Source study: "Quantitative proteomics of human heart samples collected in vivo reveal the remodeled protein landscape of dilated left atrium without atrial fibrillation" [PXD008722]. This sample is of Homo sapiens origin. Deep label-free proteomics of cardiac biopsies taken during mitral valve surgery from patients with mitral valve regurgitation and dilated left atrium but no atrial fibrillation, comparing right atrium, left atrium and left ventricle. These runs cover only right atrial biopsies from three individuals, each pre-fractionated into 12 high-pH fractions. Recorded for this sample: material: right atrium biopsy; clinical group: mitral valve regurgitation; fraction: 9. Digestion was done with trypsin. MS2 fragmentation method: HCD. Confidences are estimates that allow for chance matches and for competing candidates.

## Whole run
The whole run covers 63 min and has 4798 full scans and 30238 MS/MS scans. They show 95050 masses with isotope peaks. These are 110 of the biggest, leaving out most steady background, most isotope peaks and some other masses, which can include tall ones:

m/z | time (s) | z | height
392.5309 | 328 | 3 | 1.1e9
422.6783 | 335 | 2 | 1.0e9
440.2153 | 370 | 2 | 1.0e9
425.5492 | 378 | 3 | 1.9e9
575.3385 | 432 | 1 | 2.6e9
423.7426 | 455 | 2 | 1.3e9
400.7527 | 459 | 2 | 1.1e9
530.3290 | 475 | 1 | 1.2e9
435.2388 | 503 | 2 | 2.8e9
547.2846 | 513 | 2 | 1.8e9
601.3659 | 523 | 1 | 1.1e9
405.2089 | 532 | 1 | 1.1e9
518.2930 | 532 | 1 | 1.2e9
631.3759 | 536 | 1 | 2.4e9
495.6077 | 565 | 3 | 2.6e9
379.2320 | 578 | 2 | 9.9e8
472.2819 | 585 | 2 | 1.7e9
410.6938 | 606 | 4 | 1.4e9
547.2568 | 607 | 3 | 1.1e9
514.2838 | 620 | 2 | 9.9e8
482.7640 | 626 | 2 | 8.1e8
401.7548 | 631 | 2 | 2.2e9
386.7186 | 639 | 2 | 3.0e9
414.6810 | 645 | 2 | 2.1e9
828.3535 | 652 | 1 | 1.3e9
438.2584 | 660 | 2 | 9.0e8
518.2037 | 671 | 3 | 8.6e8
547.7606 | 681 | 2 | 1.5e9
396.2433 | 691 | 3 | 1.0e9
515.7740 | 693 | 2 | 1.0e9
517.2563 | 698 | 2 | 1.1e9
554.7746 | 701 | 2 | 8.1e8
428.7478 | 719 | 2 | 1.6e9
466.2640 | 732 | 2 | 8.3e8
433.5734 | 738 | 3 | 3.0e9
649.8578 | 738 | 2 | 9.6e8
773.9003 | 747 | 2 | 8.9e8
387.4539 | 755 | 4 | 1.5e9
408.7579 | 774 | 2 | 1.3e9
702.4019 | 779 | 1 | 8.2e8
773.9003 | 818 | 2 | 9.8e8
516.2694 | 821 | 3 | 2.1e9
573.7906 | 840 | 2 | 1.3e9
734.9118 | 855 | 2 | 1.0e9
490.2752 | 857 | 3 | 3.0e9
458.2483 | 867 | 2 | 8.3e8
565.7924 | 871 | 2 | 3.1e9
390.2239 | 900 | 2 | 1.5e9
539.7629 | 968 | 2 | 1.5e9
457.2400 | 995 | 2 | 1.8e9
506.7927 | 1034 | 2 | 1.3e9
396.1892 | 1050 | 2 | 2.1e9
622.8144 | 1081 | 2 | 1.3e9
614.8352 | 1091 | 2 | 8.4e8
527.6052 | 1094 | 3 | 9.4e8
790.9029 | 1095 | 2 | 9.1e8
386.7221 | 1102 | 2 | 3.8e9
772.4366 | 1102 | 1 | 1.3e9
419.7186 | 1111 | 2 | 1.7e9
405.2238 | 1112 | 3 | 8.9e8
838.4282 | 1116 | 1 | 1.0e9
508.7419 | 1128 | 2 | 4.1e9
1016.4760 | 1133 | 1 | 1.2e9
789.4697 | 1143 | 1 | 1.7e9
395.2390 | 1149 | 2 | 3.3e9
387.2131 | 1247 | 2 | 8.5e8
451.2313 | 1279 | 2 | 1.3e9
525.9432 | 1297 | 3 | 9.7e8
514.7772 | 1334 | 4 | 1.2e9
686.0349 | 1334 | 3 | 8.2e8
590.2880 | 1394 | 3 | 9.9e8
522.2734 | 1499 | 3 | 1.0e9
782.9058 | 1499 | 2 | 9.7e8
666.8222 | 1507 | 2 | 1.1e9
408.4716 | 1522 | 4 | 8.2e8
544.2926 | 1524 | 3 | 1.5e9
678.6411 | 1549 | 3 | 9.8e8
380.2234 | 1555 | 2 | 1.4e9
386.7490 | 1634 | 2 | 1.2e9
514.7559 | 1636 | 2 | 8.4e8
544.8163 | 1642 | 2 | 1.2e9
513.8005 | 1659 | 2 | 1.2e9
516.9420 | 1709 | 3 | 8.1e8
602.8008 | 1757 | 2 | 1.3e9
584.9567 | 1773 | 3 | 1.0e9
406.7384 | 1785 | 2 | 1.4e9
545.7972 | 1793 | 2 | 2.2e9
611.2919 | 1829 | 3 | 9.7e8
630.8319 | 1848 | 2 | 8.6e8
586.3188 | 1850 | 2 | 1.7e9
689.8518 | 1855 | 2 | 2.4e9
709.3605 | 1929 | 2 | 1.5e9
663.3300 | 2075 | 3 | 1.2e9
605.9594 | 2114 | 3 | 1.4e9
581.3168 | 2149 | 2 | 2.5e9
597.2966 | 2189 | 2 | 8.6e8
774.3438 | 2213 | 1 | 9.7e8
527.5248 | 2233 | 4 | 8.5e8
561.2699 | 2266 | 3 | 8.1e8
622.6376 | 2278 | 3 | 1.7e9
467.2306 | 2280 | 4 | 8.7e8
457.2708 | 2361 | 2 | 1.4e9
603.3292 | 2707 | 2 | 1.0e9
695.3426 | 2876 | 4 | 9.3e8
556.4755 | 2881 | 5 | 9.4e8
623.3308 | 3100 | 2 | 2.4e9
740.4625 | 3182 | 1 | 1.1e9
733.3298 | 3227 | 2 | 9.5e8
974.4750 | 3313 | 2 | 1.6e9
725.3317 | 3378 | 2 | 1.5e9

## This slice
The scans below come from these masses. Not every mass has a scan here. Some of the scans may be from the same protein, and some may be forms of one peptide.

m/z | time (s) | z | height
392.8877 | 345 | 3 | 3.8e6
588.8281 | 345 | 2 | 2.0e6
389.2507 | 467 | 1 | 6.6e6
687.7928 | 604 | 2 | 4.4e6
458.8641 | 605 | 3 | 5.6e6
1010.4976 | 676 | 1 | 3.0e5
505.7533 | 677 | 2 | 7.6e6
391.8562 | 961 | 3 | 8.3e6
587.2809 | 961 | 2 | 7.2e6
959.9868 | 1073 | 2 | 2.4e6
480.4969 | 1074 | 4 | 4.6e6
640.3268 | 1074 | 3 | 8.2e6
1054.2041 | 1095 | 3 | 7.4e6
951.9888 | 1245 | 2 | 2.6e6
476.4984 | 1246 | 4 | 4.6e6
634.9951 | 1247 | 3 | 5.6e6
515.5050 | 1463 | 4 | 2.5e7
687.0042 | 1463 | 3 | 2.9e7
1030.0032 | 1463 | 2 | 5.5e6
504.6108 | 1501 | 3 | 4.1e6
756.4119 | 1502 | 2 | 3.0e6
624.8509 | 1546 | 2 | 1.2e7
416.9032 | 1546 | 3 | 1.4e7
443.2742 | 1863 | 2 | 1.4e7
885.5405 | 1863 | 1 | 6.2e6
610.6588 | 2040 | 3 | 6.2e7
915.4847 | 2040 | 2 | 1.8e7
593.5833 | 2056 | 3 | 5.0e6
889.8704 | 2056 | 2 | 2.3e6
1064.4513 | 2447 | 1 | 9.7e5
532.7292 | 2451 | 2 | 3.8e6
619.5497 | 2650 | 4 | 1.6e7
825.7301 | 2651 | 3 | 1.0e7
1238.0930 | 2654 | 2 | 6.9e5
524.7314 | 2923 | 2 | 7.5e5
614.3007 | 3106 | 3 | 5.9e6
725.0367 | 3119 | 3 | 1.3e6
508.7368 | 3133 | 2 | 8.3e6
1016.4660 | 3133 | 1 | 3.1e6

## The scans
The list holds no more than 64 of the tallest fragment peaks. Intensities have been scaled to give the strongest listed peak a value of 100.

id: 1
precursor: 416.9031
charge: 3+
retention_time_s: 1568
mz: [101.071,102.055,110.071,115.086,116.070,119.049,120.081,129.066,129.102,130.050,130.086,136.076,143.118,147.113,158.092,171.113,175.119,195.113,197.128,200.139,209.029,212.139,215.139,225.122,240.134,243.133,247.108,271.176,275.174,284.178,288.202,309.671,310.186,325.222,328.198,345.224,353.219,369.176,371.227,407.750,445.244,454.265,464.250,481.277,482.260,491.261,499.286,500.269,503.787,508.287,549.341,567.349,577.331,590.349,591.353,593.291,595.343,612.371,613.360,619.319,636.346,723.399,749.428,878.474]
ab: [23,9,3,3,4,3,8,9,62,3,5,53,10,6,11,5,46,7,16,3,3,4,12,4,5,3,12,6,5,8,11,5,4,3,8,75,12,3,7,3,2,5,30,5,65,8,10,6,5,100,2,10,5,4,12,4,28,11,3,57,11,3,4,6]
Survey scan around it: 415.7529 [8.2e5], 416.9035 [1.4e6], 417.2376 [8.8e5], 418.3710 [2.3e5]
Ion assignments: y1 +R 175.12; y2 +I 288.20; y3 +G 345.22; y4 +Y 508.29; y5 +Q 636.35; y6 +I 749.43; y7 +E 878.47; y8++ +K 503.79; b2 +EL 243.13; b3 +K 371.23; b4 +E 500.27; b5 +I 613.36; y1-NH3 158.09; y2-NH3 271.18; y3-NH3 328.20; y4-NH3 491.26; y5-NH3 619.32; b2-H2O 225.12; b3-H2O 353.22; b4-H2O 482.26; b5-H2O 595.34; b6-H2O 723.40; a1 102.06; a2 215.14; internal GI-CO 143.12; internal GI 171.11; internal KEIQ 499.29; immonium Q 101.07; immonium Y 136.08
Match: ELKEIQYGIR
ID confidence: firm, 99%
Source protein: Branched-chain-amino-acid aminotransferase, mitochondrial (BCAT2, O15382)

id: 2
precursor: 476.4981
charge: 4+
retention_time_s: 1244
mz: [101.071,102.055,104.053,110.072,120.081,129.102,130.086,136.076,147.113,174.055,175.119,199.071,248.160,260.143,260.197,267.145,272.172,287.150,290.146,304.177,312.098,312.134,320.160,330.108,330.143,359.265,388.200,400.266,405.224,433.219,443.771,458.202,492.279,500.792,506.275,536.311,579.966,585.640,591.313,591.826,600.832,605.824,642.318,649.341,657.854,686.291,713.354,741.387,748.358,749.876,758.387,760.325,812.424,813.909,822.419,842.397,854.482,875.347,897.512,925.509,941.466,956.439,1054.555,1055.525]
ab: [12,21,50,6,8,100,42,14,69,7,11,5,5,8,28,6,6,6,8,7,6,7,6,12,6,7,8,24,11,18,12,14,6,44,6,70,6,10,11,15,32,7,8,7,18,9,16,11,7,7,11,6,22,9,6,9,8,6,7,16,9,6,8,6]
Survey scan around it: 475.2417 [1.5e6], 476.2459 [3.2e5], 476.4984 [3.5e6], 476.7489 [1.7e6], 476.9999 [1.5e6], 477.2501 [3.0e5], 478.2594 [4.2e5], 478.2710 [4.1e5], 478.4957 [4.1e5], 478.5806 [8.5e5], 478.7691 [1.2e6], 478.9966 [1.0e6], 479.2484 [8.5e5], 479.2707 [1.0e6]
Ion assignments: y1 +K 147.11; y2 +L 260.20; y3 +V 359.27; y7++ 443.77; y8++ +N 500.79; y9++ +A 536.31; y10++ +E 600.83; y11++ +N 657.85; y13++ +SN 758.39; y14++ +Q 822.42; y15+++ +K 591.31; b2 +MK 260.14; b3 +Q 388.20; y1-H2O 129.10; y1-NH3 130.09; y8-NH3++ 492.28; y10-H2O++ 591.83; y11-NH3++ 649.34; y13-NH3++ 749.88; y14-NH3++ 813.91; b4-NH3 458.20; b6-NH3 686.29; internal QSN 330.14; immonium Q 101.07; immonium E 102.06; immonium M 104.05
Match: MKQSNNEANLREEVLK
ID confidence: firm, 99%
Source protein: Programmed cell death 6-interacting protein (PDCD6IP, Q8WUM4)

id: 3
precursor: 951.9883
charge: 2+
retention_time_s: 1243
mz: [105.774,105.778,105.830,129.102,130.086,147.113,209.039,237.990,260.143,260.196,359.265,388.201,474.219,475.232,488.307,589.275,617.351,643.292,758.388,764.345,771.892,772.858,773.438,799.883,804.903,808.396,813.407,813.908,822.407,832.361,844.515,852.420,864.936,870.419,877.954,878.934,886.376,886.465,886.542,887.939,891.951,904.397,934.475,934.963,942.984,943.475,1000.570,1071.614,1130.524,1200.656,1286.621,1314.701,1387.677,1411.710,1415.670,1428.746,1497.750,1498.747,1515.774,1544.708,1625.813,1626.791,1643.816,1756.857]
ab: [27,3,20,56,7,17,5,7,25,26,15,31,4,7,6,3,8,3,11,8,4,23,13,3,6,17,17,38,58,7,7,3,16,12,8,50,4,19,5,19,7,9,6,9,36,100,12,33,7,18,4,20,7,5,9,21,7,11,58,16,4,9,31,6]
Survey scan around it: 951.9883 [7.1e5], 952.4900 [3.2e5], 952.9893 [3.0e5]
The same neutral mass as scan 2, at another charge and at about the same time. The peaks in common include that scan's b2, b3, y1, y2, y3 and y13++.
Ion assignments: y1 +K 147.11; y2 +L 260.20; y3 +V 359.27; y4 +E 488.31; y5 +E 617.35; y7 +LR 886.54; y8 +N 1000.57; y9 +A 1071.61; y10 +E 1200.66; y11 +N 1314.70; y12 +N 1428.75; y13 +S 1515.77; y13++ 758.39; y15++ +KQ 886.47; b2 +MK 260.14; b3 +Q 388.20; b4 +S 475.23; b5 +N 589.28; b7 +NE 832.36; b10 +ANL 1130.52; b11 +R 1286.62; b12 +E 1415.67; b13 +E 1544.71; b13++ 772.86; b15 +VL 1756.86; b15++ 878.93; y1-H2O 129.10; y1-NH3 130.09; y12-NH3 1411.71; y13-H2O 1497.75; y13-NH3 1498.75; y14-H2O 1625.81; y14-NH3 1626.79; y14-H2O++ 813.41; y14-NH3++ 813.91; y15-NH3++ 877.95; b8-NH3 886.38; b13-NH3++ 764.35; b15-NH3++ 870.42; a12 1387.68; prec-H2O++ 942.98; prec-NH3++ 943.48
Match: MKQSNNEANLREEVLK
ID confidence: firm, 99%
Source protein: Programmed cell death 6-interacting protein (PDCD6IP, Q8WUM4)

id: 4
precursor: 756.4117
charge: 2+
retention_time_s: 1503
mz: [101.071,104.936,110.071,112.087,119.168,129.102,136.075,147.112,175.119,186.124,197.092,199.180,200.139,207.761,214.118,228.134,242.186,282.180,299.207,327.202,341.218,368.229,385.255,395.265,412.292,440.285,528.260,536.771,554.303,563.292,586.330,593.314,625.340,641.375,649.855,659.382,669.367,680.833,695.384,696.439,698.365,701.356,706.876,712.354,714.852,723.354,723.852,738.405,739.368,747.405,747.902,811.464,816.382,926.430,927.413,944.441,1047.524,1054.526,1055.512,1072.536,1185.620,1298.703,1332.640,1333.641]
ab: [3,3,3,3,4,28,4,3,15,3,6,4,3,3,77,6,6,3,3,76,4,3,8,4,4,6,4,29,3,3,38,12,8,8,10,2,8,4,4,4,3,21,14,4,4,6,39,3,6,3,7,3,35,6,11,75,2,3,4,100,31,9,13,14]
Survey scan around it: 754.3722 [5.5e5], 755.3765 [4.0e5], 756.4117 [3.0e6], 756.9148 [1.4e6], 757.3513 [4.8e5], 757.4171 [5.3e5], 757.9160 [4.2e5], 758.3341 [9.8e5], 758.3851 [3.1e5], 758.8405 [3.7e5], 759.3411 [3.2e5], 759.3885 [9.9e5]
Ion assignments: y1 +R 175.12; y3 +PI 385.26; y6 +GGS 586.33; y7 +D 701.36; y8 +D 816.38; y9 +Q 944.44; y10 +K 1072.54; y10++ 536.77; y11 +I 1185.62; y11++ 593.31; y12 +L 1298.70; y12++ 649.86; y13++ +N 706.88; b2 +VN 214.12; b3 +L 327.20; b4 +I 440.29; b6 +KQ 696.44; b7 +D 811.46; y3-NH3 368.23; y9-H2O 926.43; y9-NH3 927.41; y10-H2O 1054.53; y10-NH3 1055.51; y10-NH3++ 528.26; y13-NH3++ 698.37; b2-NH3 197.09; a2 186.12; a3 299.21; a4 412.29; prec-H2O++ 747.41; prec-NH3++ 747.90; internal NL-CO 200.14; internal NL 228.13; internal IK 242.19; internal NLI 341.22; immonium Q 101.07; immonium R-NH3 112.09
Match: VNLIKQDDGGSPIR
ID confidence: firm, 99%
Source protein: Neural cell adhesion molecule 1 (NCAM1, P13591)

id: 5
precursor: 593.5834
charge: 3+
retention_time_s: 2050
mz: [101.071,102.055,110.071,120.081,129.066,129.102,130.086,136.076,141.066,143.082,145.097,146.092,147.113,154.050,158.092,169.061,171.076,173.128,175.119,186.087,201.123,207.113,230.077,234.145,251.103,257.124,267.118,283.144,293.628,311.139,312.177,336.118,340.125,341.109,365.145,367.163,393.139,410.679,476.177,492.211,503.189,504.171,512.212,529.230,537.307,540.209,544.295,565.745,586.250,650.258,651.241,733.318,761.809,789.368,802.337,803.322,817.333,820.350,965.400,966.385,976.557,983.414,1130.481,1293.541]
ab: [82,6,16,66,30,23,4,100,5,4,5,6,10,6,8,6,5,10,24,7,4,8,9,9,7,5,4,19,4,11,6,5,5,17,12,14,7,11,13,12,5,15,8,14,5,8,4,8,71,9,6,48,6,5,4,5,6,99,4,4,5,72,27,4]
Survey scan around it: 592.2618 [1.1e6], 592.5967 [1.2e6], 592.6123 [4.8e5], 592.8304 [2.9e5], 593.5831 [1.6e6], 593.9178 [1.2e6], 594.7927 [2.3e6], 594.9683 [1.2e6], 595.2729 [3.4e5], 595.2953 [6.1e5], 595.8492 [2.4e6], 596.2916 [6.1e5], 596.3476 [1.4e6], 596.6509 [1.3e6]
Ion assignments: y1 +R 175.12; y2 +H 312.18; y4 +GC(cam) 529.23; y5 +G 586.25; y5++ 293.63; y6 +F 733.32; y6++ 367.16; y7 +S 820.35; y7++ 410.68; y8 +Y 983.41; y8++ 492.21; y9 +F 1130.48; y9++ 565.75; y10 +Y 1293.54; y13++ +GGD 761.81; b2 +GA 129.07; b3 +Q 257.12; y1-NH3 158.09; y7-H2O 802.34; y7-NH3 803.32; y8-H2O 965.40; y8-NH3 966.39; y14-NH3++ 817.33; a2 101.07; internal QG 186.09; internal GGD 230.08; internal YS 251.10; internal YF-CO 283.14; internal YF 311.14; internal GDY 336.12; internal GGDY 393.14; immonium H 110.07; immonium F 120.08; immonium Y 136.08
Match: GAQGGDYFYSFGGC(cam)HR
ID confidence: firm, 99%
Source protein: Sulfiredoxin-1 (SRXN1, Q9BYN0)

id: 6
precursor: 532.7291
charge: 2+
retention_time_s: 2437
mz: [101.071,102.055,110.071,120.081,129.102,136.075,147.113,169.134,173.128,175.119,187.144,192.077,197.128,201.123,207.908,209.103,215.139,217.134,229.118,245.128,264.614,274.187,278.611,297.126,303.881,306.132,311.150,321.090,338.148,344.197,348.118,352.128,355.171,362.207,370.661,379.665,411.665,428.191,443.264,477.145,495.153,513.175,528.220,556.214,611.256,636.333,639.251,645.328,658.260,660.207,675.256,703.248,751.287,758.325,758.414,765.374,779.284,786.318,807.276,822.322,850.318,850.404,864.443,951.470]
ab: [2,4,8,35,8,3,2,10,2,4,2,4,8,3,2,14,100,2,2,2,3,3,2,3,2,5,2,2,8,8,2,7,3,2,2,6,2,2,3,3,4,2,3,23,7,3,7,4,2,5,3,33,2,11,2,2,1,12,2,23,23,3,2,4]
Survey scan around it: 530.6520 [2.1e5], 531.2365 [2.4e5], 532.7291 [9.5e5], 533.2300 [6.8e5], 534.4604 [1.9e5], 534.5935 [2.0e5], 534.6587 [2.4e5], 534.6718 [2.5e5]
Ion assignments: y2 +PV 215.14; y3 +F 362.21; b2 +AH 209.10; b3 +E 338.15; b4 +W(diox) 556.21; b4++ 278.61; b5 +M(ox) 703.25; b5++ 352.13; b6 +F 850.32; y2-H2O 197.13; y3-H2O 344.20; b5-CH4SO 639.25; b6-CH4SO 786.32; a4 528.22; a5 675.26; a6 822.32; internal FP-CO 217.13; internal FP 245.13; internal EW(diox) 348.12; internal EW(diox)M(ox)-H2O 477.15; internal EW(diox)M(ox) 495.15; immonium E 102.06; immonium H 110.07; immonium F 120.08
Match: AHEW(diox)M(ox)FPV
ID confidence: good, 90%
Source protein: Branched-chain-amino-acid aminotransferase, mitochondrial (BCAT2, O15382)

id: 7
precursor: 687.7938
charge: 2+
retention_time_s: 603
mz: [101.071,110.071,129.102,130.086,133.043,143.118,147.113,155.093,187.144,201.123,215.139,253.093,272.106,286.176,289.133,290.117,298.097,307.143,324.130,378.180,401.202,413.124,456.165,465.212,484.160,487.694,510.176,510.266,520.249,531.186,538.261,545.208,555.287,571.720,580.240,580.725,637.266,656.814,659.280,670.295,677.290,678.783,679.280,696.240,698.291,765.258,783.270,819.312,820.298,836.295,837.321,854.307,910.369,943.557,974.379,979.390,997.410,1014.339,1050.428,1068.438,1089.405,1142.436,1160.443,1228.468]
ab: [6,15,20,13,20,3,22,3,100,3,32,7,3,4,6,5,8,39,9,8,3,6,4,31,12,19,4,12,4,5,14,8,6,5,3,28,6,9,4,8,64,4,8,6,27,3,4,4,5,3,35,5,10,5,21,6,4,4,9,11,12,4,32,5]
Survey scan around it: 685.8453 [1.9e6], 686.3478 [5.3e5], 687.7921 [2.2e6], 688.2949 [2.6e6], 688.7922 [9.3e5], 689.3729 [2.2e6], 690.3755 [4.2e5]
Ion assignments: y1 +K 147.11; y2 +C(cam) 307.14; y3 +A 378.18; y4 +S 465.21; y5 +D 580.24; y6 +P 677.29; y7 +C(cam) 837.32; y8 +H 974.38; y8++ 487.69; y9 +D 1089.41; y9++ 545.21; y10 +A 1160.44; y10++ 580.73; y11++ +I 637.27; b2 +TI 215.14; b3 +A 286.18; b4 +D 401.20; b5 +H 538.26; b6 +C(cam) 698.29; b8 +PD 910.37; b9 +S 997.41; b10 +A 1068.44; b11 +C(cam) 1228.47; y1-H2O 129.10; y1-NH3 130.09; y2-H2O 289.13; y2-NH3 290.12; y6-H2O 659.28; y7-H2O 819.31; y7-NH3 820.30; y10-H2O 1142.44; y10-H2O++ 571.72; b5-H2O 520.25; b9-H2O 979.39; b10-H2O 1050.43; a2 187.14; a5 510.27; a6 670.30; prec-H2O++ 678.78; prec-NH3++ 679.28; internal DH 253.09; internal HC(cam) 298.10; internal ADH 324.13; internal DHC(cam) 413.12; internal ADHC(cam) 484.16; internal DHC(cam)P 510.18; internal PDSAC(cam) 531.19; immonium H 110.07; immonium C(cam) 133.04
Match: TIADHC(cam)PDSAC(cam)K
ID confidence: firm, 99%
Source protein: Catenin alpha-1 (CTNNA1, P35221)

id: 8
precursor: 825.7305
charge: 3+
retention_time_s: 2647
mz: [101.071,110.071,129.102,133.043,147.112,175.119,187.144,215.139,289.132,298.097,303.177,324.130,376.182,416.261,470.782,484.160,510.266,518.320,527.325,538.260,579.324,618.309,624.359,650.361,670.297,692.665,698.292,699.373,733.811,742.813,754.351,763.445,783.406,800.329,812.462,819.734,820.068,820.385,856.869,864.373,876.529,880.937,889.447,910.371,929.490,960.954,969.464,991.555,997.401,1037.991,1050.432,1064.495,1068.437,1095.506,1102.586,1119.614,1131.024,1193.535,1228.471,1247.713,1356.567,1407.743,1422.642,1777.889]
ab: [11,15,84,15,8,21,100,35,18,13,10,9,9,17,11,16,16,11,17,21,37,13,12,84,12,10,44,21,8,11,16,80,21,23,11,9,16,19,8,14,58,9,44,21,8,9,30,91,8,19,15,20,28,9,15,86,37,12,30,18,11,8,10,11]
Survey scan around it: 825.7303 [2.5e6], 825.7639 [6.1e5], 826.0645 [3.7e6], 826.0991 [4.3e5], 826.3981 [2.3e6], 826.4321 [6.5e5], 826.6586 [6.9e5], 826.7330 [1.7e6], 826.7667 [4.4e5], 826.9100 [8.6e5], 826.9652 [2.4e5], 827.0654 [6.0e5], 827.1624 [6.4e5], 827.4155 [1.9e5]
Relative to scan 7, the neutral mass is about 1100.60 Da heavier. The peaks in common include that scan's b2, b5, b6, b8, b9, b10 and b11. Shifted by that mass, divided by the ion's charge: scan 7's y1 to 1247.71 (y10 here), y2 to 1407.74 (y11 here), y6 to 1777.89 (y15 here), y8++ to 1037.99 (y17++ here), y9++ to 1095.51 (y18++ here).
Ion assignments: y1 +R 175.12; y2 +Q 303.18; y3 +L 416.26; y4 +Y 579.32; y5 +A 650.36; y6 +L 763.45; y7 +L 876.53; y8 +D 991.56; y9 +Q 1119.61; y10 +K 1247.71; y10++ 624.36; y11 +C(cam) 1407.74; y13++ +SA 783.41; y15 +PD 1777.89; y15++ 889.45; y16++ +C(cam) 969.46; y17++ +H 1037.99; y18++ +D 1095.51; y19++ +A 1131.02; y19+++ 754.35; b2 +TI 215.14; b5 +ADH 538.26; b6 +C(cam) 698.29; b8 +PD 910.37; b9 +S 997.40; b10 +A 1068.44; b11 +C(cam) 1228.47; b12 +K 1356.57; b13++ +Q 742.81; b14++ +D 800.33; b15++ +L 856.87; y9-NH3 1102.59; y15-NH3++ 880.94; y16-NH3++ 960.95; b10-H2O 1050.43; b13-H2O++ 733.81; a2 187.14; a5 510.27; a6 670.30; internal C(cam)K 289.13; internal HC(cam) 298.10; internal ADH 324.13; internal ADHC(cam) 484.16; immonium Q 101.07; immonium H 110.07; immonium C(cam) 133.04
Match: TIADHC(cam)PDSAC(cam)KQDLLAYLQR
ID confidence: firm, 99%
Source protein: Catenin alpha-1 (CTNNA1, P35221)

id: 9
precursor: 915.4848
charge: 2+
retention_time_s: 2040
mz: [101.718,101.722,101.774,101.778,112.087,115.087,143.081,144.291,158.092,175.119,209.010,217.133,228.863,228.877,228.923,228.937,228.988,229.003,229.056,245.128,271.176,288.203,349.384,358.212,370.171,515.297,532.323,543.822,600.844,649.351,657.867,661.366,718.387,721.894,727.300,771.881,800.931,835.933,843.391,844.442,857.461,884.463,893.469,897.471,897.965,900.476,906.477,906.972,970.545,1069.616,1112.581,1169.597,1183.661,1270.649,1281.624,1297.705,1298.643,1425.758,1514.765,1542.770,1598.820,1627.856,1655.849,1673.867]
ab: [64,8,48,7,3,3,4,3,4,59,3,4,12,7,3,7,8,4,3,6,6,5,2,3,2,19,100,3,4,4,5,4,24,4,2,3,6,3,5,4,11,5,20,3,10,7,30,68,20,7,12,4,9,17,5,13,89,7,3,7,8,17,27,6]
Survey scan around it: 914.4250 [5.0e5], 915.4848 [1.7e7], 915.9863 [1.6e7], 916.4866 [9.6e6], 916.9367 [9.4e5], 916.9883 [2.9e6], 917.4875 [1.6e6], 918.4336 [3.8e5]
Ion assignments: y1 +R 175.12; y2 +I 288.20; y4 +PF 532.32; y5 +E 661.37; y6 +G 718.39; y9++ +VLR 543.82; y10++ +N 600.84; y11++ +N 657.87; y12++ +Q 721.89; y14++ +GT 800.93; y15++ +S 844.44; b2 +AA 143.08; b9 843.39; b11 +LR 1112.58; b12 +G 1169.60; b13 +E 1298.64; b15 +PF 1542.77; b15++ 771.88; b16 +I 1655.85; y1-NH3 158.09; y2-NH3 271.18; y4-NH3 515.30; y7-NH3 857.46; y8-NH3 970.55; y9-NH3 1069.62; y10-NH3 1183.66; y11-NH3 1297.71; y11-NH3++ 649.35; y12-NH3 1425.76; y15-NH3++ 835.93; b5-H2O 370.17; b8-NH3 727.30; b13-NH3 1281.62; a2 115.09; a13 1270.65; a15 1514.77; a16 1627.86; prec-H2O++ 906.48; prec-NH3++ 906.97; internal PF-CO 217.13; internal PF 245.13; internal PFI 358.21; immonium R-NH3 112.09
Match: AASGTQNNVLRGEPFIR
ID confidence: firm, 99%
Source protein: Complement component C7 (C7, P10643)

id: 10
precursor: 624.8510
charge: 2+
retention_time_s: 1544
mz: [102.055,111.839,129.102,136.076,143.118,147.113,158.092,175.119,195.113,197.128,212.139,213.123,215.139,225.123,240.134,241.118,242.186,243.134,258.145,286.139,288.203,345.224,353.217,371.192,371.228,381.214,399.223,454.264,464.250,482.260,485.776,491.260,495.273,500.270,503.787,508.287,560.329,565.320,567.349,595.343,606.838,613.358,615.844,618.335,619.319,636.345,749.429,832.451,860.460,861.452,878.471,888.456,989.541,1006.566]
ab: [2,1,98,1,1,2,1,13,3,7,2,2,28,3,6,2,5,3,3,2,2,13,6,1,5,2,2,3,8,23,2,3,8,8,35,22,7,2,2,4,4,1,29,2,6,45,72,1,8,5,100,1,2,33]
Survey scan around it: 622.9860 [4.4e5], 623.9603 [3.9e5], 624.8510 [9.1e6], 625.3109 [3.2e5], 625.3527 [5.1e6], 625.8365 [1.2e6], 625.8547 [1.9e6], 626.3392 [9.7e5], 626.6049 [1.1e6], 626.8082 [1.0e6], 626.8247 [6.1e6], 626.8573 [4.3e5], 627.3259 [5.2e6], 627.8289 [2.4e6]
The same neutral mass as scan 1, at another charge and at about the same time. The peaks in common include scan 1's y1, y2, y3, y4, y5, y6, y7 and y8++.
Ion assignments: y1 +R 175.12; y2 +I 288.20; y3 +G 345.22; y4 +Y 508.29; y5 +Q 636.35; y6 +I 749.43; y7 +E 878.47; y8 +K 1006.57; y8++ 503.79; y9++ +L 560.33; b2 +EL 243.13; b3 +K 371.23; b4 +E 500.27; b5 +I 613.36; y1-NH3 158.09; y4-NH3 491.26; y5-NH3 619.32; y7-H2O 860.46; y7-NH3 861.45; y8-NH3 989.54; y8-NH3++ 495.27; b2-H2O 225.12; b3-H2O 353.22; b4-H2O 482.26; b5-H2O 595.34; a1 102.06; a2 215.14; prec-H2O++ 615.84; internal KE-H2O 240.13; internal LK 242.19; internal KE 258.15; internal EIQ 371.19; immonium Y 136.08
Match: ELKEIQYGIR
ID confidence: firm, 99%
Source protein: Branched-chain-amino-acid aminotransferase, mitochondrial (BCAT2, O15382)

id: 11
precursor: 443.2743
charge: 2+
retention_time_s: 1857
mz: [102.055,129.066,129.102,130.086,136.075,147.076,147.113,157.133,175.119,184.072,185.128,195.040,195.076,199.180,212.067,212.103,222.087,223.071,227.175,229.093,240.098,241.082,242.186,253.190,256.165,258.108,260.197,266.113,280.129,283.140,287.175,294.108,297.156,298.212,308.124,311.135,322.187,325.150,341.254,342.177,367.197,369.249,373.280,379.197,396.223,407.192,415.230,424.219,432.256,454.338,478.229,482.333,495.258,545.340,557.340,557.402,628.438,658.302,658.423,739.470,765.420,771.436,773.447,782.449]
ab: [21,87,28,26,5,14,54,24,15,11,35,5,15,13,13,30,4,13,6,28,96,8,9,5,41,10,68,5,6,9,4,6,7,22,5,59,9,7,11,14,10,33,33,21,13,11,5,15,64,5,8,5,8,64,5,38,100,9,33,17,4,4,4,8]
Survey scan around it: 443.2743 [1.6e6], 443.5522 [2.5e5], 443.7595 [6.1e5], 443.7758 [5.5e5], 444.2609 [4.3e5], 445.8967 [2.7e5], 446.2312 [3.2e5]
Ion assignments: y1 +K 147.11; y2 +L 260.20; y3 +L 373.28; y5 +IA 557.40; y6 +A 628.44; b2 +EQ 258.11; y1-H2O 129.10; y1-NH3 130.09; y2-H2O 242.19; y7-NH3 739.47; b2-H2O 240.10; b2-NH3 241.08; b3-H2O 311.14; b4-H2O 424.22; b5-H2O 495.26; a1 102.06; internal AI-CO 157.13; internal AI 185.13; internal LL-CO 199.18; internal LL 227.18; internal AIA 256.17; internal IAL 298.21; internal AIAL 369.25
Match: EQAIALLK
ID confidence: firm, 99%
Source protein: Tensin-1 (TNS1, Q9HBL0)

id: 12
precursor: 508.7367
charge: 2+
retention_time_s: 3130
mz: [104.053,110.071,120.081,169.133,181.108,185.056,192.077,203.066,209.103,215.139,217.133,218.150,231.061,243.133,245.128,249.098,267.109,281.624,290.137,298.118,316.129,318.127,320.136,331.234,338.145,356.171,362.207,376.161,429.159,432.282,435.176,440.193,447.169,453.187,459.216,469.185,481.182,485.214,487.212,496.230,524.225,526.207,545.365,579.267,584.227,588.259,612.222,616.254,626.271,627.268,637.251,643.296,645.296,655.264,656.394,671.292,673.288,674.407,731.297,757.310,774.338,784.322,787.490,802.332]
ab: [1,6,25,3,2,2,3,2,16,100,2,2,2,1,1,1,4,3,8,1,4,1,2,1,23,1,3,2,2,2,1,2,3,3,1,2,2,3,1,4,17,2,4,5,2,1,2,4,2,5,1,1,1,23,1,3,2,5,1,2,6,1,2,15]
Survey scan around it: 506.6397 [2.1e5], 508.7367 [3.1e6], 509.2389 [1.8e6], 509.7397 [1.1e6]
Against scan 6, this peptide measures about 47.98 Da lighter. The peaks in common include scan 6's b2, b3, y2 and y3. Moved by the same mass: scan 6's b5 to 655.26, b6 to 802.33.
Ion assignments: y2 +PV 215.14; y3 +F 362.21; b2 +AH 209.10; b3 +E 338.15; b4 +W 524.23; b5 +M 655.26; b6 +F 802.33; b3-H2O 320.14; b5-H2O 637.25; b6-H2O 784.32; a2 181.11; a4 496.23; a5 627.27; a6 774.34; internal FP-CO 217.13; internal FP 245.13; internal HE-H2O 249.10; internal HE 267.11; internal EW-H2O 298.12; internal EW 316.13; internal WM 318.13; internal EWM-H2O 429.16; internal HEW-H2O 435.18; internal EWM 447.17; internal HEW 453.19; internal HEWM 584.23; immonium M 104.05; immonium H 110.07; immonium F 120.08
Match: AHEWMFPV
ID confidence: firm, 98%
Source protein: Branched-chain-amino-acid aminotransferase, mitochondrial (BCAT2, O15382)

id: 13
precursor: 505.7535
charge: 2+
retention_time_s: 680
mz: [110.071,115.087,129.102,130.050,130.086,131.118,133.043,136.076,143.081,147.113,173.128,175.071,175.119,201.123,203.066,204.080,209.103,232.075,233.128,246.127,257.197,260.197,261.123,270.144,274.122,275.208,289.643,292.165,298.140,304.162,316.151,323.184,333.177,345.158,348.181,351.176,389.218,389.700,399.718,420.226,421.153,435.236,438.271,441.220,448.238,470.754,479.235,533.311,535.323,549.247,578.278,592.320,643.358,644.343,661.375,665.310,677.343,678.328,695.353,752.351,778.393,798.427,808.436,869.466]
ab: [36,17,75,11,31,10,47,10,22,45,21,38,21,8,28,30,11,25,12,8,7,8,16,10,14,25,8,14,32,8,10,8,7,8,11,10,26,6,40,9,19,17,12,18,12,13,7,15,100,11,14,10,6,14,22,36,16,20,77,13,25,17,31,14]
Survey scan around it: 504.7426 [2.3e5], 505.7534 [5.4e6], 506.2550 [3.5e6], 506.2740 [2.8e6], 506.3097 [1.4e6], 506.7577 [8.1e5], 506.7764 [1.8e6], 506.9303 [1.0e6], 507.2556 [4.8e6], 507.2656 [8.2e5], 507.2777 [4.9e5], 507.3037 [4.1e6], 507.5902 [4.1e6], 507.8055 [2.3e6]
Ion assignments: y1 +K 147.11; y2 +K 275.21; y3 +Y 438.27; y4 +P 535.32; y5 +C(cam) 695.35; y5++ 348.18; y6 +L 808.44; y7++ +S 448.24; b2 +DS 203.07; b3 +L 316.15; y1-H2O 129.10; y1-NH3 130.09; y2-H2O 257.20; y5-NH3 678.33; b3-H2O 298.14; a2 175.07; internal PYK 389.22; internal C(cam)PY 421.15; internal C(cam)PYK 549.25; immonium C(cam) 133.04; immonium Y 136.08
Match: DSLC(cam)PYKK
ID confidence: firm, 99%
Source protein: EGF domain-specific O-linked N-acetylglucosamine transferase (EOGT, Q5NDL2)
Likely also present: AAAHQLC(cam)LK, 2+, precursor 506.27. Ions: b2 143.08; y2 260.20; b4 351.18; y3 420.23; b5 479.24; y4 533.31; b6 592.32; b7 752.35; y6 798.43; y7 869.47

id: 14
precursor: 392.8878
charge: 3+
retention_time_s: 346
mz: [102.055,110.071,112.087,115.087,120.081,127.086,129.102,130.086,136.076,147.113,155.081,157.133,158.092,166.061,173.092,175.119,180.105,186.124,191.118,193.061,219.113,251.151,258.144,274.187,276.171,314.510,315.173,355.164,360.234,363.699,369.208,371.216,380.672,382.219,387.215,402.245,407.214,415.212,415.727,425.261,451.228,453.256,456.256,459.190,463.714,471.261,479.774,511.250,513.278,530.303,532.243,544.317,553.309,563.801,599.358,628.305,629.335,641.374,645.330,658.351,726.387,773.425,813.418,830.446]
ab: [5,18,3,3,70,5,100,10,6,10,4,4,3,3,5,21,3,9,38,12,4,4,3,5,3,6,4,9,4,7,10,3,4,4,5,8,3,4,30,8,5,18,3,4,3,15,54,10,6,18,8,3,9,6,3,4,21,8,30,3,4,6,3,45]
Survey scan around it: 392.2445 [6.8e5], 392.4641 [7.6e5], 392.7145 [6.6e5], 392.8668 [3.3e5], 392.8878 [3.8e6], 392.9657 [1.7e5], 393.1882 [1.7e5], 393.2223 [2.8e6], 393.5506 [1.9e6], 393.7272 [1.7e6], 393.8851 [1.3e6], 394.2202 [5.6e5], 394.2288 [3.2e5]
Ion assignments: y1 +R 175.12; y2 +V 274.19; y3 +Q 402.25; y4 +Q 530.30; y5 +D 645.33; y6 +K 773.43; y6++ 387.22; y7 +G 830.45; y7++ 415.73; y8++ +K 479.77; y9++ +F 553.31; y9+++ 369.21; b2 +AF 219.11; y1-NH3 158.09; y4-NH3 513.28; y5-NH3 628.31; y7-NH3 813.42; y7-NH3++ 407.21; y8-NH3++ 471.26; b6-H2O 629.34; b6-H2O++ 315.17; a2 191.12; internal KG 186.12; internal FK 276.17; immonium R-NH3 112.09; immonium F 120.08
Match: AFKGKDQQVR
ID confidence: firm, 99%
Source protein: Branched-chain-amino-acid aminotransferase, mitochondrial (BCAT2, O15382)

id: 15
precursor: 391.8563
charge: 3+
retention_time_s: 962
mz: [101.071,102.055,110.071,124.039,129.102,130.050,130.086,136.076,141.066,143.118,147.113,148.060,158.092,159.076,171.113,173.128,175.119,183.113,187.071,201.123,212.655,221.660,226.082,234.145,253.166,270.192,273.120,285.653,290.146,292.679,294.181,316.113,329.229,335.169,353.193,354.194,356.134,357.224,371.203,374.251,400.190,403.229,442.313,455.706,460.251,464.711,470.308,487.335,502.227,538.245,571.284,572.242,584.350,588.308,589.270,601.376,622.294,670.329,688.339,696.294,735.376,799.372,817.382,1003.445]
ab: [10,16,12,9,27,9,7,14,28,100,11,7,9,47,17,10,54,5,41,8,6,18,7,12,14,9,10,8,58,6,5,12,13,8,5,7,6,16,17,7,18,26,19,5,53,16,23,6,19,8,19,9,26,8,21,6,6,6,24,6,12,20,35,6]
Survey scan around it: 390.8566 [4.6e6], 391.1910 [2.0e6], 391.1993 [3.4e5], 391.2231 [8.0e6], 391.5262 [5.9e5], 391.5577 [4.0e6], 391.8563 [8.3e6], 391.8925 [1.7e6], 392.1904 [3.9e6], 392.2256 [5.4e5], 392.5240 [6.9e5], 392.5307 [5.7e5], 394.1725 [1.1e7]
Ion assignments: y1 +K 147.11; y2 +S 234.15; y3 +H 371.20; y4 +W(diox) 589.27; y5 +V 688.34; y6 +E 817.38; y8 +GE 1003.45; y8++ 502.23; b2 +AV 171.11; y1-H2O 129.10; y1-NH3 130.09; y3-H2O 353.19; y4-NH3 572.24; y5-H2O 670.33; y6-H2O 799.37; y6-H2O++ 400.19; y7-H2O++ 464.71; a2 143.12; internal GEE 316.11; immonium E 102.06; immonium H 110.07
Match: AVGEEVW(diox)HSK
ID confidence: good, 90%
Source protein: Neural cell adhesion molecule 1 (NCAM1, P13591)

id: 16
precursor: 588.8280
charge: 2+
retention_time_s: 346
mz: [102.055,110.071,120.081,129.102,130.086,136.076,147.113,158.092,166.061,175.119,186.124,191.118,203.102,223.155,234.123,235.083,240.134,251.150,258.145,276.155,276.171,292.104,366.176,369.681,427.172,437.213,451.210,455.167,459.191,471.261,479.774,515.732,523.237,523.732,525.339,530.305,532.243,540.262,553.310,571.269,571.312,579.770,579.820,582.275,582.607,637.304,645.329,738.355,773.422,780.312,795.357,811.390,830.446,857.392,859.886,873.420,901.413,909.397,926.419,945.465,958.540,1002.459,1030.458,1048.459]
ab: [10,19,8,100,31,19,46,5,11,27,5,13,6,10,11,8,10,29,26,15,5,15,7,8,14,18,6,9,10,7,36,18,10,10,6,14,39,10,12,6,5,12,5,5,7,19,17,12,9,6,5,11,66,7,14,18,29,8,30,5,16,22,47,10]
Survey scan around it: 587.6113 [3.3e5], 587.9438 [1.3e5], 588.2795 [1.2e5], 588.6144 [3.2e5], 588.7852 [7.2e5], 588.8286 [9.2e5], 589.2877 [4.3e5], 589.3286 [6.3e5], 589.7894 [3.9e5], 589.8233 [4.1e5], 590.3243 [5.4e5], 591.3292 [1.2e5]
Same neutral mass as scan 14, in a different charge state and at about the same time. The peaks in common include scan 14's y1, y4, y5, y6, y7, y8++ and y9++.
Ion assignments: y1 +R 175.12; y4 +QQV 530.31; y5 +D 645.33; y6 +K 773.42; y7 +G 830.45; y8 +K 958.54; y8++ 479.77; y9++ +F 553.31; y1-NH3 158.09; y8-NH3++ 471.26; a2 191.12; prec-H2O++ 579.82; immonium F 120.08
Match: AFKGKDQQVR
ID confidence: firm, 99%
Source protein: Branched-chain-amino-acid aminotransferase, mitochondrial (BCAT2, O15382)

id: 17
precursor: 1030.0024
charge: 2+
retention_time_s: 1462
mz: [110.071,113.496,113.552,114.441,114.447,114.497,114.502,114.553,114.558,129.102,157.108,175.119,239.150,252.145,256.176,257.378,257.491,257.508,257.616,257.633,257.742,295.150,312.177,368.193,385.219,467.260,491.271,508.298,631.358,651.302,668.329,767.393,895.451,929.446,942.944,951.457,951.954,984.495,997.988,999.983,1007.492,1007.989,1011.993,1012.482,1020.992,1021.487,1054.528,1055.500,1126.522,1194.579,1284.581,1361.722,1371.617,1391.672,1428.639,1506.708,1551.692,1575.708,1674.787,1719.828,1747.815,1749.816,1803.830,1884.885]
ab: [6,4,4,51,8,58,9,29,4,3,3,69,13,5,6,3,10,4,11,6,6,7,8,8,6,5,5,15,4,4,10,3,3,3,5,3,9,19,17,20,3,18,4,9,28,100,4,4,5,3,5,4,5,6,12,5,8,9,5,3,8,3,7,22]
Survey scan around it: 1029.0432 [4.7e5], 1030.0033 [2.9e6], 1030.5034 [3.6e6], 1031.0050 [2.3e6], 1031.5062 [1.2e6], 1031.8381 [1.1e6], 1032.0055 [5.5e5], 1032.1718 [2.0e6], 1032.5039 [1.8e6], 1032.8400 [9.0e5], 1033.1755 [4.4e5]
Ion assignments: y1 +R 175.12; y2 +H 312.18; y4 +PV 508.30; y5 +C(cam) 668.33; y6 +V 767.39; y7 +Q 895.45; y8 +C(cam) 1055.50; y9 +A 1126.52; y11 +GT 1284.58; y12 +S 1371.62; y13 +G 1428.64; y14 +F 1575.71; y15 +V 1674.79; y16 +E 1803.83; b2 +VR 256.18; b3 +E 385.22; b5 +VF 631.36; b13 1391.67; b14 +C(cam) 1551.69; b16 +PV 1747.82; b17 +H 1884.89; b17++ 942.94; y1-H2O 157.11; y2-NH3 295.15; y4-NH3 491.27; y5-NH3 651.30; b2-NH3 239.15; b3-NH3 368.19; b4-NH3 467.26; a16 1719.83; prec-H2O++ 1020.99; prec-NH3++ 1021.49; immonium H 110.07
Match: VREVFGSGTAC(cam)QVC(cam)PVHR
ID confidence: firm, 99%
Source protein: Branched-chain-amino-acid aminotransferase, mitochondrial (BCAT2, O15382)

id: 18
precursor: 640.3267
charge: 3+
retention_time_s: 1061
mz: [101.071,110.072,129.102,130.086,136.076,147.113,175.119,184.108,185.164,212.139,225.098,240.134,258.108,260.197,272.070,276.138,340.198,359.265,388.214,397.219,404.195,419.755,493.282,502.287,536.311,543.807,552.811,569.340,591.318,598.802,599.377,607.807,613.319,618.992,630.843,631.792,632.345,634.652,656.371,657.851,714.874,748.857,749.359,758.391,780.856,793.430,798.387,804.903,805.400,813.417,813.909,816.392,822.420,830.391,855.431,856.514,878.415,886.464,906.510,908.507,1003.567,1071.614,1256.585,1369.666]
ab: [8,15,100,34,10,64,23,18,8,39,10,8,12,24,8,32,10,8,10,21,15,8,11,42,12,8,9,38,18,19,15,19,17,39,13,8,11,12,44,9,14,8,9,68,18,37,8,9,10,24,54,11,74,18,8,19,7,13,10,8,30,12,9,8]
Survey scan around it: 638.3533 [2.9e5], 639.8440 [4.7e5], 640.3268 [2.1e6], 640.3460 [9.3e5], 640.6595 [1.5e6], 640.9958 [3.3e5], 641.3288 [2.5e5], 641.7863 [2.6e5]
Against scan 2, the neutral mass is about 15.99 Da heavier. Recurring here: scan 2's y1, y2, y3, y9++, y11++, y13++, y14++ and y15+++. Moved by the same mass: that scan's b2 to 276.14, b3 to 404.20.
Ion assignments: y1 +K 147.11; y2 +L 260.20; y3 +V 359.27; y9 1071.61; y9++ 536.31; y11++ +NE 657.85; y12++ +N 714.87; y13++ +S 758.39; y14++ +Q 822.42; y15++ +K 886.46; y15+++ 591.32; b2 +M(ox)K 276.14; b3 +Q 404.20; b13++ 780.86; b14++ +V 830.39; y1-H2O 129.10; y1-NH3 130.09; y14-H2O++ 813.42; y14-NH3++ 813.91; b2-CH4SO 212.14; b3-CH4SO 340.20; b15-NH3++ 878.42; prec-CH4SO+++ 618.99; prec-NH3+++ 634.65; immonium Q 101.07
Match: M(ox)KQSNNEANLREEVLK
ID confidence: firm, 99%
Source protein: Programmed cell death 6-interacting protein (PDCD6IP, Q8WUM4)
Likely also present: SSTPLHSPSPIR, 2+, precursor 639.84. Ions: y1 175.12; y5 569.34; y6 656.37; y7 793.43; y8 906.51; y9 1003.57

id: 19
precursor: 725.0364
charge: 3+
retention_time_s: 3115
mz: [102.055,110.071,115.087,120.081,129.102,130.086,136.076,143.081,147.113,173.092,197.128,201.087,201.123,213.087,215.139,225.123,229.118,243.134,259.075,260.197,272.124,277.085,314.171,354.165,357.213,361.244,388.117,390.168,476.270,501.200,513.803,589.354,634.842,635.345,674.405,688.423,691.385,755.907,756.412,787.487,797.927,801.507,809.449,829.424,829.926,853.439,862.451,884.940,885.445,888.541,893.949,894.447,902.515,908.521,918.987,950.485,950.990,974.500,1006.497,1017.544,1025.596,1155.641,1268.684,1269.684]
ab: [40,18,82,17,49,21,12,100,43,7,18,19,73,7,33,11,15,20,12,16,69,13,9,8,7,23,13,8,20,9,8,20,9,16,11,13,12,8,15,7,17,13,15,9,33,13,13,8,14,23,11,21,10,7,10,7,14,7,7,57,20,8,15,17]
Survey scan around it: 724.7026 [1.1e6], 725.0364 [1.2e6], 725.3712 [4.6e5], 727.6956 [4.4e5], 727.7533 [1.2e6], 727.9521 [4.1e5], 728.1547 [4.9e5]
Ion assignments: no assignments
Match: no reliable match
Seems to contain ions of: AAELEM(ox)ELNEHSLVIDTLK, 3+, precursor 724.37. Ions: b2 143.08; y1 147.11; y2 260.20; b3 272.12; y3 361.24; y4 476.27; y5 589.35; y6 688.42; y7 801.51; y8 888.54; y9 1025.60; y11 1268.68

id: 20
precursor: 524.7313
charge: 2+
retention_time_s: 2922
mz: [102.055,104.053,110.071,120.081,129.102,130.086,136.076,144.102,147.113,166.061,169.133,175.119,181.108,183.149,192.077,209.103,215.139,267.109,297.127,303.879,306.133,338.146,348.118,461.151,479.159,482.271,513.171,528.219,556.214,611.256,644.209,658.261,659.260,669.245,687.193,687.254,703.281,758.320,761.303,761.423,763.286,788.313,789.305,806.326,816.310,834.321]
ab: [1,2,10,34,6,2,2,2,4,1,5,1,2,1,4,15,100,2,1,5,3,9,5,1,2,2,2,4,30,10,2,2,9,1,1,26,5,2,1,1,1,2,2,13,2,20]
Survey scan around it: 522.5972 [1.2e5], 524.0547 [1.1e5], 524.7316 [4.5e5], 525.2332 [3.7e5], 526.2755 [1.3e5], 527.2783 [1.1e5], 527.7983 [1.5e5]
Relative to scan 6, the neutral mass is about 16.00 Da lighter. The peaks in common include that scan's b2, b3, b4 and y2. Moved by the same mass: that scan's b5 to 687.25, b6 to 834.32.
Ion assignments: y2 +PV 215.14; b2 +AH 209.10; b3 +E 338.15; b4 +W(diox) 556.21; b5 +M 687.25; b6 +F 834.32; b5-H2O 669.25; b6-H2O 816.31; a2 181.11; a4 528.22; a5 659.26; a6 806.33; internal HE 267.11; internal EW(diox) 348.12; internal EW(diox)M-H2O 461.15; internal EW(diox)M 479.16; immonium E 102.06; immonium M 104.05; immonium H 110.07; immonium F 120.08
Match: AHEW(diox)MFPV
ID confidence: good, 90%
Source protein: Branched-chain-amino-acid aminotransferase, mitochondrial (BCAT2, O15382)

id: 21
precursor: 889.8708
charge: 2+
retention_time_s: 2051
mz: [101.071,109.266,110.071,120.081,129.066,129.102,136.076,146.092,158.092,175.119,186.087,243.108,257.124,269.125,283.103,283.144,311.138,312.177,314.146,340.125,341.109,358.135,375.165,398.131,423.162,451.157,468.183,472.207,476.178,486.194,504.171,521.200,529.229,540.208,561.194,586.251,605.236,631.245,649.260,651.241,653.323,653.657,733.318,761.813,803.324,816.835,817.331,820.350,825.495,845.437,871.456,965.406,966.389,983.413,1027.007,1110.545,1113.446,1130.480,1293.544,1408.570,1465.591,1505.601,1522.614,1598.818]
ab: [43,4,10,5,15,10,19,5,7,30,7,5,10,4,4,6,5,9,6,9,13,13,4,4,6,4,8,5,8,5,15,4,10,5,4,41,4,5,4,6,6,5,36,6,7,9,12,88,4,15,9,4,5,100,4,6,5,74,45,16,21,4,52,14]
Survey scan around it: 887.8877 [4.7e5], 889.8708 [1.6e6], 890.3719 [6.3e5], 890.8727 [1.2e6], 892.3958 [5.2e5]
Same neutral mass as scan 5, in a different charge state and at about the same time. Recurring here: that scan's y4, y5, y6, y7, y8, y9, y10 and y13++.
Ion assignments: y1 +R 175.12; y2 +H 312.18; y3 +C(cam) 472.21; y4 +G 529.23; y5 +G 586.25; y6 +F 733.32; y7 +S 820.35; y8 +Y 983.41; y9 +F 1130.48; y10 +Y 1293.54; y11 +D 1408.57; y12 +G 1465.59; y13 +G 1522.61; y13++ 761.81; b2 +GA 129.07; b3 +Q 257.12; b4 +G 314.15; b6 +GD 486.19; b7 +Y 649.26; y1-NH3 158.09; y7-NH3 803.32; y8-H2O 965.41; y8-NH3 966.39; y9-NH3 1113.45; y14-H2O++ 816.84; y14-NH3++ 817.33; b6-H2O 468.18; b7-H2O 631.25; a2 101.07; internal QG 186.09; internal QGG 243.11; internal YF-CO 283.14; internal YF 311.14; internal QGGD 358.14; immonium H 110.07; immonium F 120.08; immonium Y 136.08
Match: GAQGGDYFYSFGGC(cam)HR
ID confidence: firm, 99%
Source protein: Sulfiredoxin-1 (SRXN1, Q9BYN0)

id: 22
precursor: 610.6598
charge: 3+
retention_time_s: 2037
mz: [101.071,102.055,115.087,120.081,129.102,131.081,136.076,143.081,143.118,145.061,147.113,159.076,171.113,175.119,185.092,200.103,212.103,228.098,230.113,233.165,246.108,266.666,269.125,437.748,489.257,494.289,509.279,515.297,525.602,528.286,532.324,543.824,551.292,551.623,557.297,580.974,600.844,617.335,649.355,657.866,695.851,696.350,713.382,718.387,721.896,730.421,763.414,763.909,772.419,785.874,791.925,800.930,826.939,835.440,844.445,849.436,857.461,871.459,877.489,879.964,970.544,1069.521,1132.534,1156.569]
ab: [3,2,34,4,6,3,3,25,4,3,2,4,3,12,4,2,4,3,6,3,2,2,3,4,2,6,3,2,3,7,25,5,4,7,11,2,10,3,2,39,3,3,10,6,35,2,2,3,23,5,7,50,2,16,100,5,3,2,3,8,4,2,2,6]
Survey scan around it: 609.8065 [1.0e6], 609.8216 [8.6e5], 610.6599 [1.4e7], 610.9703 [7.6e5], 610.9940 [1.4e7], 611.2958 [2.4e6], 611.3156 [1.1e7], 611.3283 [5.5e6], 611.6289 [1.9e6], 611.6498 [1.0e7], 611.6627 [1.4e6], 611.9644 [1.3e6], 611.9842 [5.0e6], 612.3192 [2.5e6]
The same neutral mass as scan 9, at another charge and at about the same time. The peaks in common include that scan's y4, y6, y9++, y10++, y11++, y12++, y14++ and y15++.
Ion assignments: y1 +R 175.12; y4 +PFI 532.32; y4++ 266.67; y6 +GE 718.39; y7++ +R 437.75; y8++ +L 494.29; y9++ +V 543.82; y10++ +N 600.84; y11++ +N 657.87; y12++ +Q 721.90; y13++ +T 772.42; y14++ +G 800.93; y15++ +S 844.45; y16++ +A 879.96; b2 +AA 143.08; b3 +S 230.11; y4-NH3 515.30; y7-NH3 857.46; y8-NH3 970.54; y11-NH3++ 649.36; y12-NH3++ 713.38; y13-H2O++ 763.41; y13-NH3++ 763.91; y14-H2O++ 791.93; y15-H2O++ 835.44; y16-NH3++ 871.46; b3-H2O 212.10; b4-H2O 269.13; a2 115.09; internal AS-CO 131.08; internal SG 145.06; internal AS 159.08; internal SGT-H2O 228.10; internal SGT 246.11; immonium Q 101.07; immonium E 102.06; immonium F 120.08
Match: AASGTQNNVLRGEPFIR
ID confidence: firm, 99%
Source protein: Complement component C7 (C7, P10643)

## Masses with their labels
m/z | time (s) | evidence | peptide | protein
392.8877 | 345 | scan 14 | AFKGKDQQVR | BCAT2
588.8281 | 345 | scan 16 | AFKGKDQQVR | BCAT2
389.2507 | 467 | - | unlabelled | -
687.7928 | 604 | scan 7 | TIADHC(cam)PDSAC(cam)K | CTNNA1
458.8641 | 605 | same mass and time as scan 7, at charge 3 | TIADHC(cam)PDSAC(cam)K | CTNNA1
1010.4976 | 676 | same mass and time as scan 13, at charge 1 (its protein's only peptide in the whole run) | DSLC(cam)PYKK | EOGT (rests on one peptide)
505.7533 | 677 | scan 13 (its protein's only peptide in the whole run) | DSLC(cam)PYKK | EOGT (rests on one peptide)
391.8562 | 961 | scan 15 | AVGEEVW(diox)HSK | NCAM1
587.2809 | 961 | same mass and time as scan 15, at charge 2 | AVGEEVW(diox)HSK | NCAM1
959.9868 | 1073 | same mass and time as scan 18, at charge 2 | M(ox)KQSNNEANLREEVLK | PDCD6IP
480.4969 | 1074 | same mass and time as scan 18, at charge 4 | M(ox)KQSNNEANLREEVLK | PDCD6IP
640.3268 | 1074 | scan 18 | M(ox)KQSNNEANLREEVLK | PDCD6IP
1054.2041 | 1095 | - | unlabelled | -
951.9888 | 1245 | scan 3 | MKQSNNEANLREEVLK | PDCD6IP
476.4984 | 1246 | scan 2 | MKQSNNEANLREEVLK | PDCD6IP
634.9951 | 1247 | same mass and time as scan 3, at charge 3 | MKQSNNEANLREEVLK | PDCD6IP
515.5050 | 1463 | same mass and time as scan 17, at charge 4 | VREVFGSGTAC(cam)QVC(cam)PVHR | BCAT2
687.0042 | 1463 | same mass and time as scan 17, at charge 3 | VREVFGSGTAC(cam)QVC(cam)PVHR | BCAT2
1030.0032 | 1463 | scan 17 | VREVFGSGTAC(cam)QVC(cam)PVHR | BCAT2
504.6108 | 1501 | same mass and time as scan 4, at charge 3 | VNLIKQDDGGSPIR | NCAM1
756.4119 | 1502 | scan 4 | VNLIKQDDGGSPIR | NCAM1
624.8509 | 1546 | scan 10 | ELKEIQYGIR | BCAT2
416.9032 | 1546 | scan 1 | ELKEIQYGIR | BCAT2
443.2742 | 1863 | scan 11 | EQAIALLK | TNS1
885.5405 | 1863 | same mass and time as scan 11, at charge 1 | EQAIALLK | TNS1
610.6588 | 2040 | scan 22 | AASGTQNNVLRGEPFIR | C7
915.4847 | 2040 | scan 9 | AASGTQNNVLRGEPFIR | C7
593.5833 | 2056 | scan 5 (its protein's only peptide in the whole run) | GAQGGDYFYSFGGC(cam)HR | SRXN1 (rests on one peptide)
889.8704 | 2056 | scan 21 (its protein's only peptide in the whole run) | GAQGGDYFYSFGGC(cam)HR | SRXN1 (rests on one peptide)
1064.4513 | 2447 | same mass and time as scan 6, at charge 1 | AHEW(diox)M(ox)FPV | BCAT2
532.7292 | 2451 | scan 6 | AHEW(diox)M(ox)FPV | BCAT2
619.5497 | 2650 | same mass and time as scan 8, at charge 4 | TIADHC(cam)PDSAC(cam)KQDLLAYLQR | CTNNA1
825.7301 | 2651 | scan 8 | TIADHC(cam)PDSAC(cam)KQDLLAYLQR | CTNNA1
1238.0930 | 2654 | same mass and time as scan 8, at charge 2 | TIADHC(cam)PDSAC(cam)KQDLLAYLQR | CTNNA1
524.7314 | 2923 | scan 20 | AHEW(diox)MFPV | BCAT2
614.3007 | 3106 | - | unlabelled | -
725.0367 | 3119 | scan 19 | unlabelled | -
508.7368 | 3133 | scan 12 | AHEWMFPV | BCAT2
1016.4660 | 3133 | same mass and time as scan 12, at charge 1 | AHEWMFPV | BCAT2

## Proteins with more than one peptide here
- Scans 1, 6, 10, 12, 14, 16, 17 and 20: 4 peptides of Branched-chain-amino-acid aminotransferase, mitochondrial (BCAT2, O15382). These scans cover residues 107-116, 332-349 and 375-392 of its 392 residues.
- Scans 4 and 15: 2 peptides of Neural cell adhesion molecule 1 (NCAM1, P13591). These scans cover residues 549-558 and 630-643 of its 858 residues.
- Scans 7 and 8: 2 peptides of Catenin alpha-1 (CTNNA1, P35221). These scans cover residues 762-782 of its 906 residues.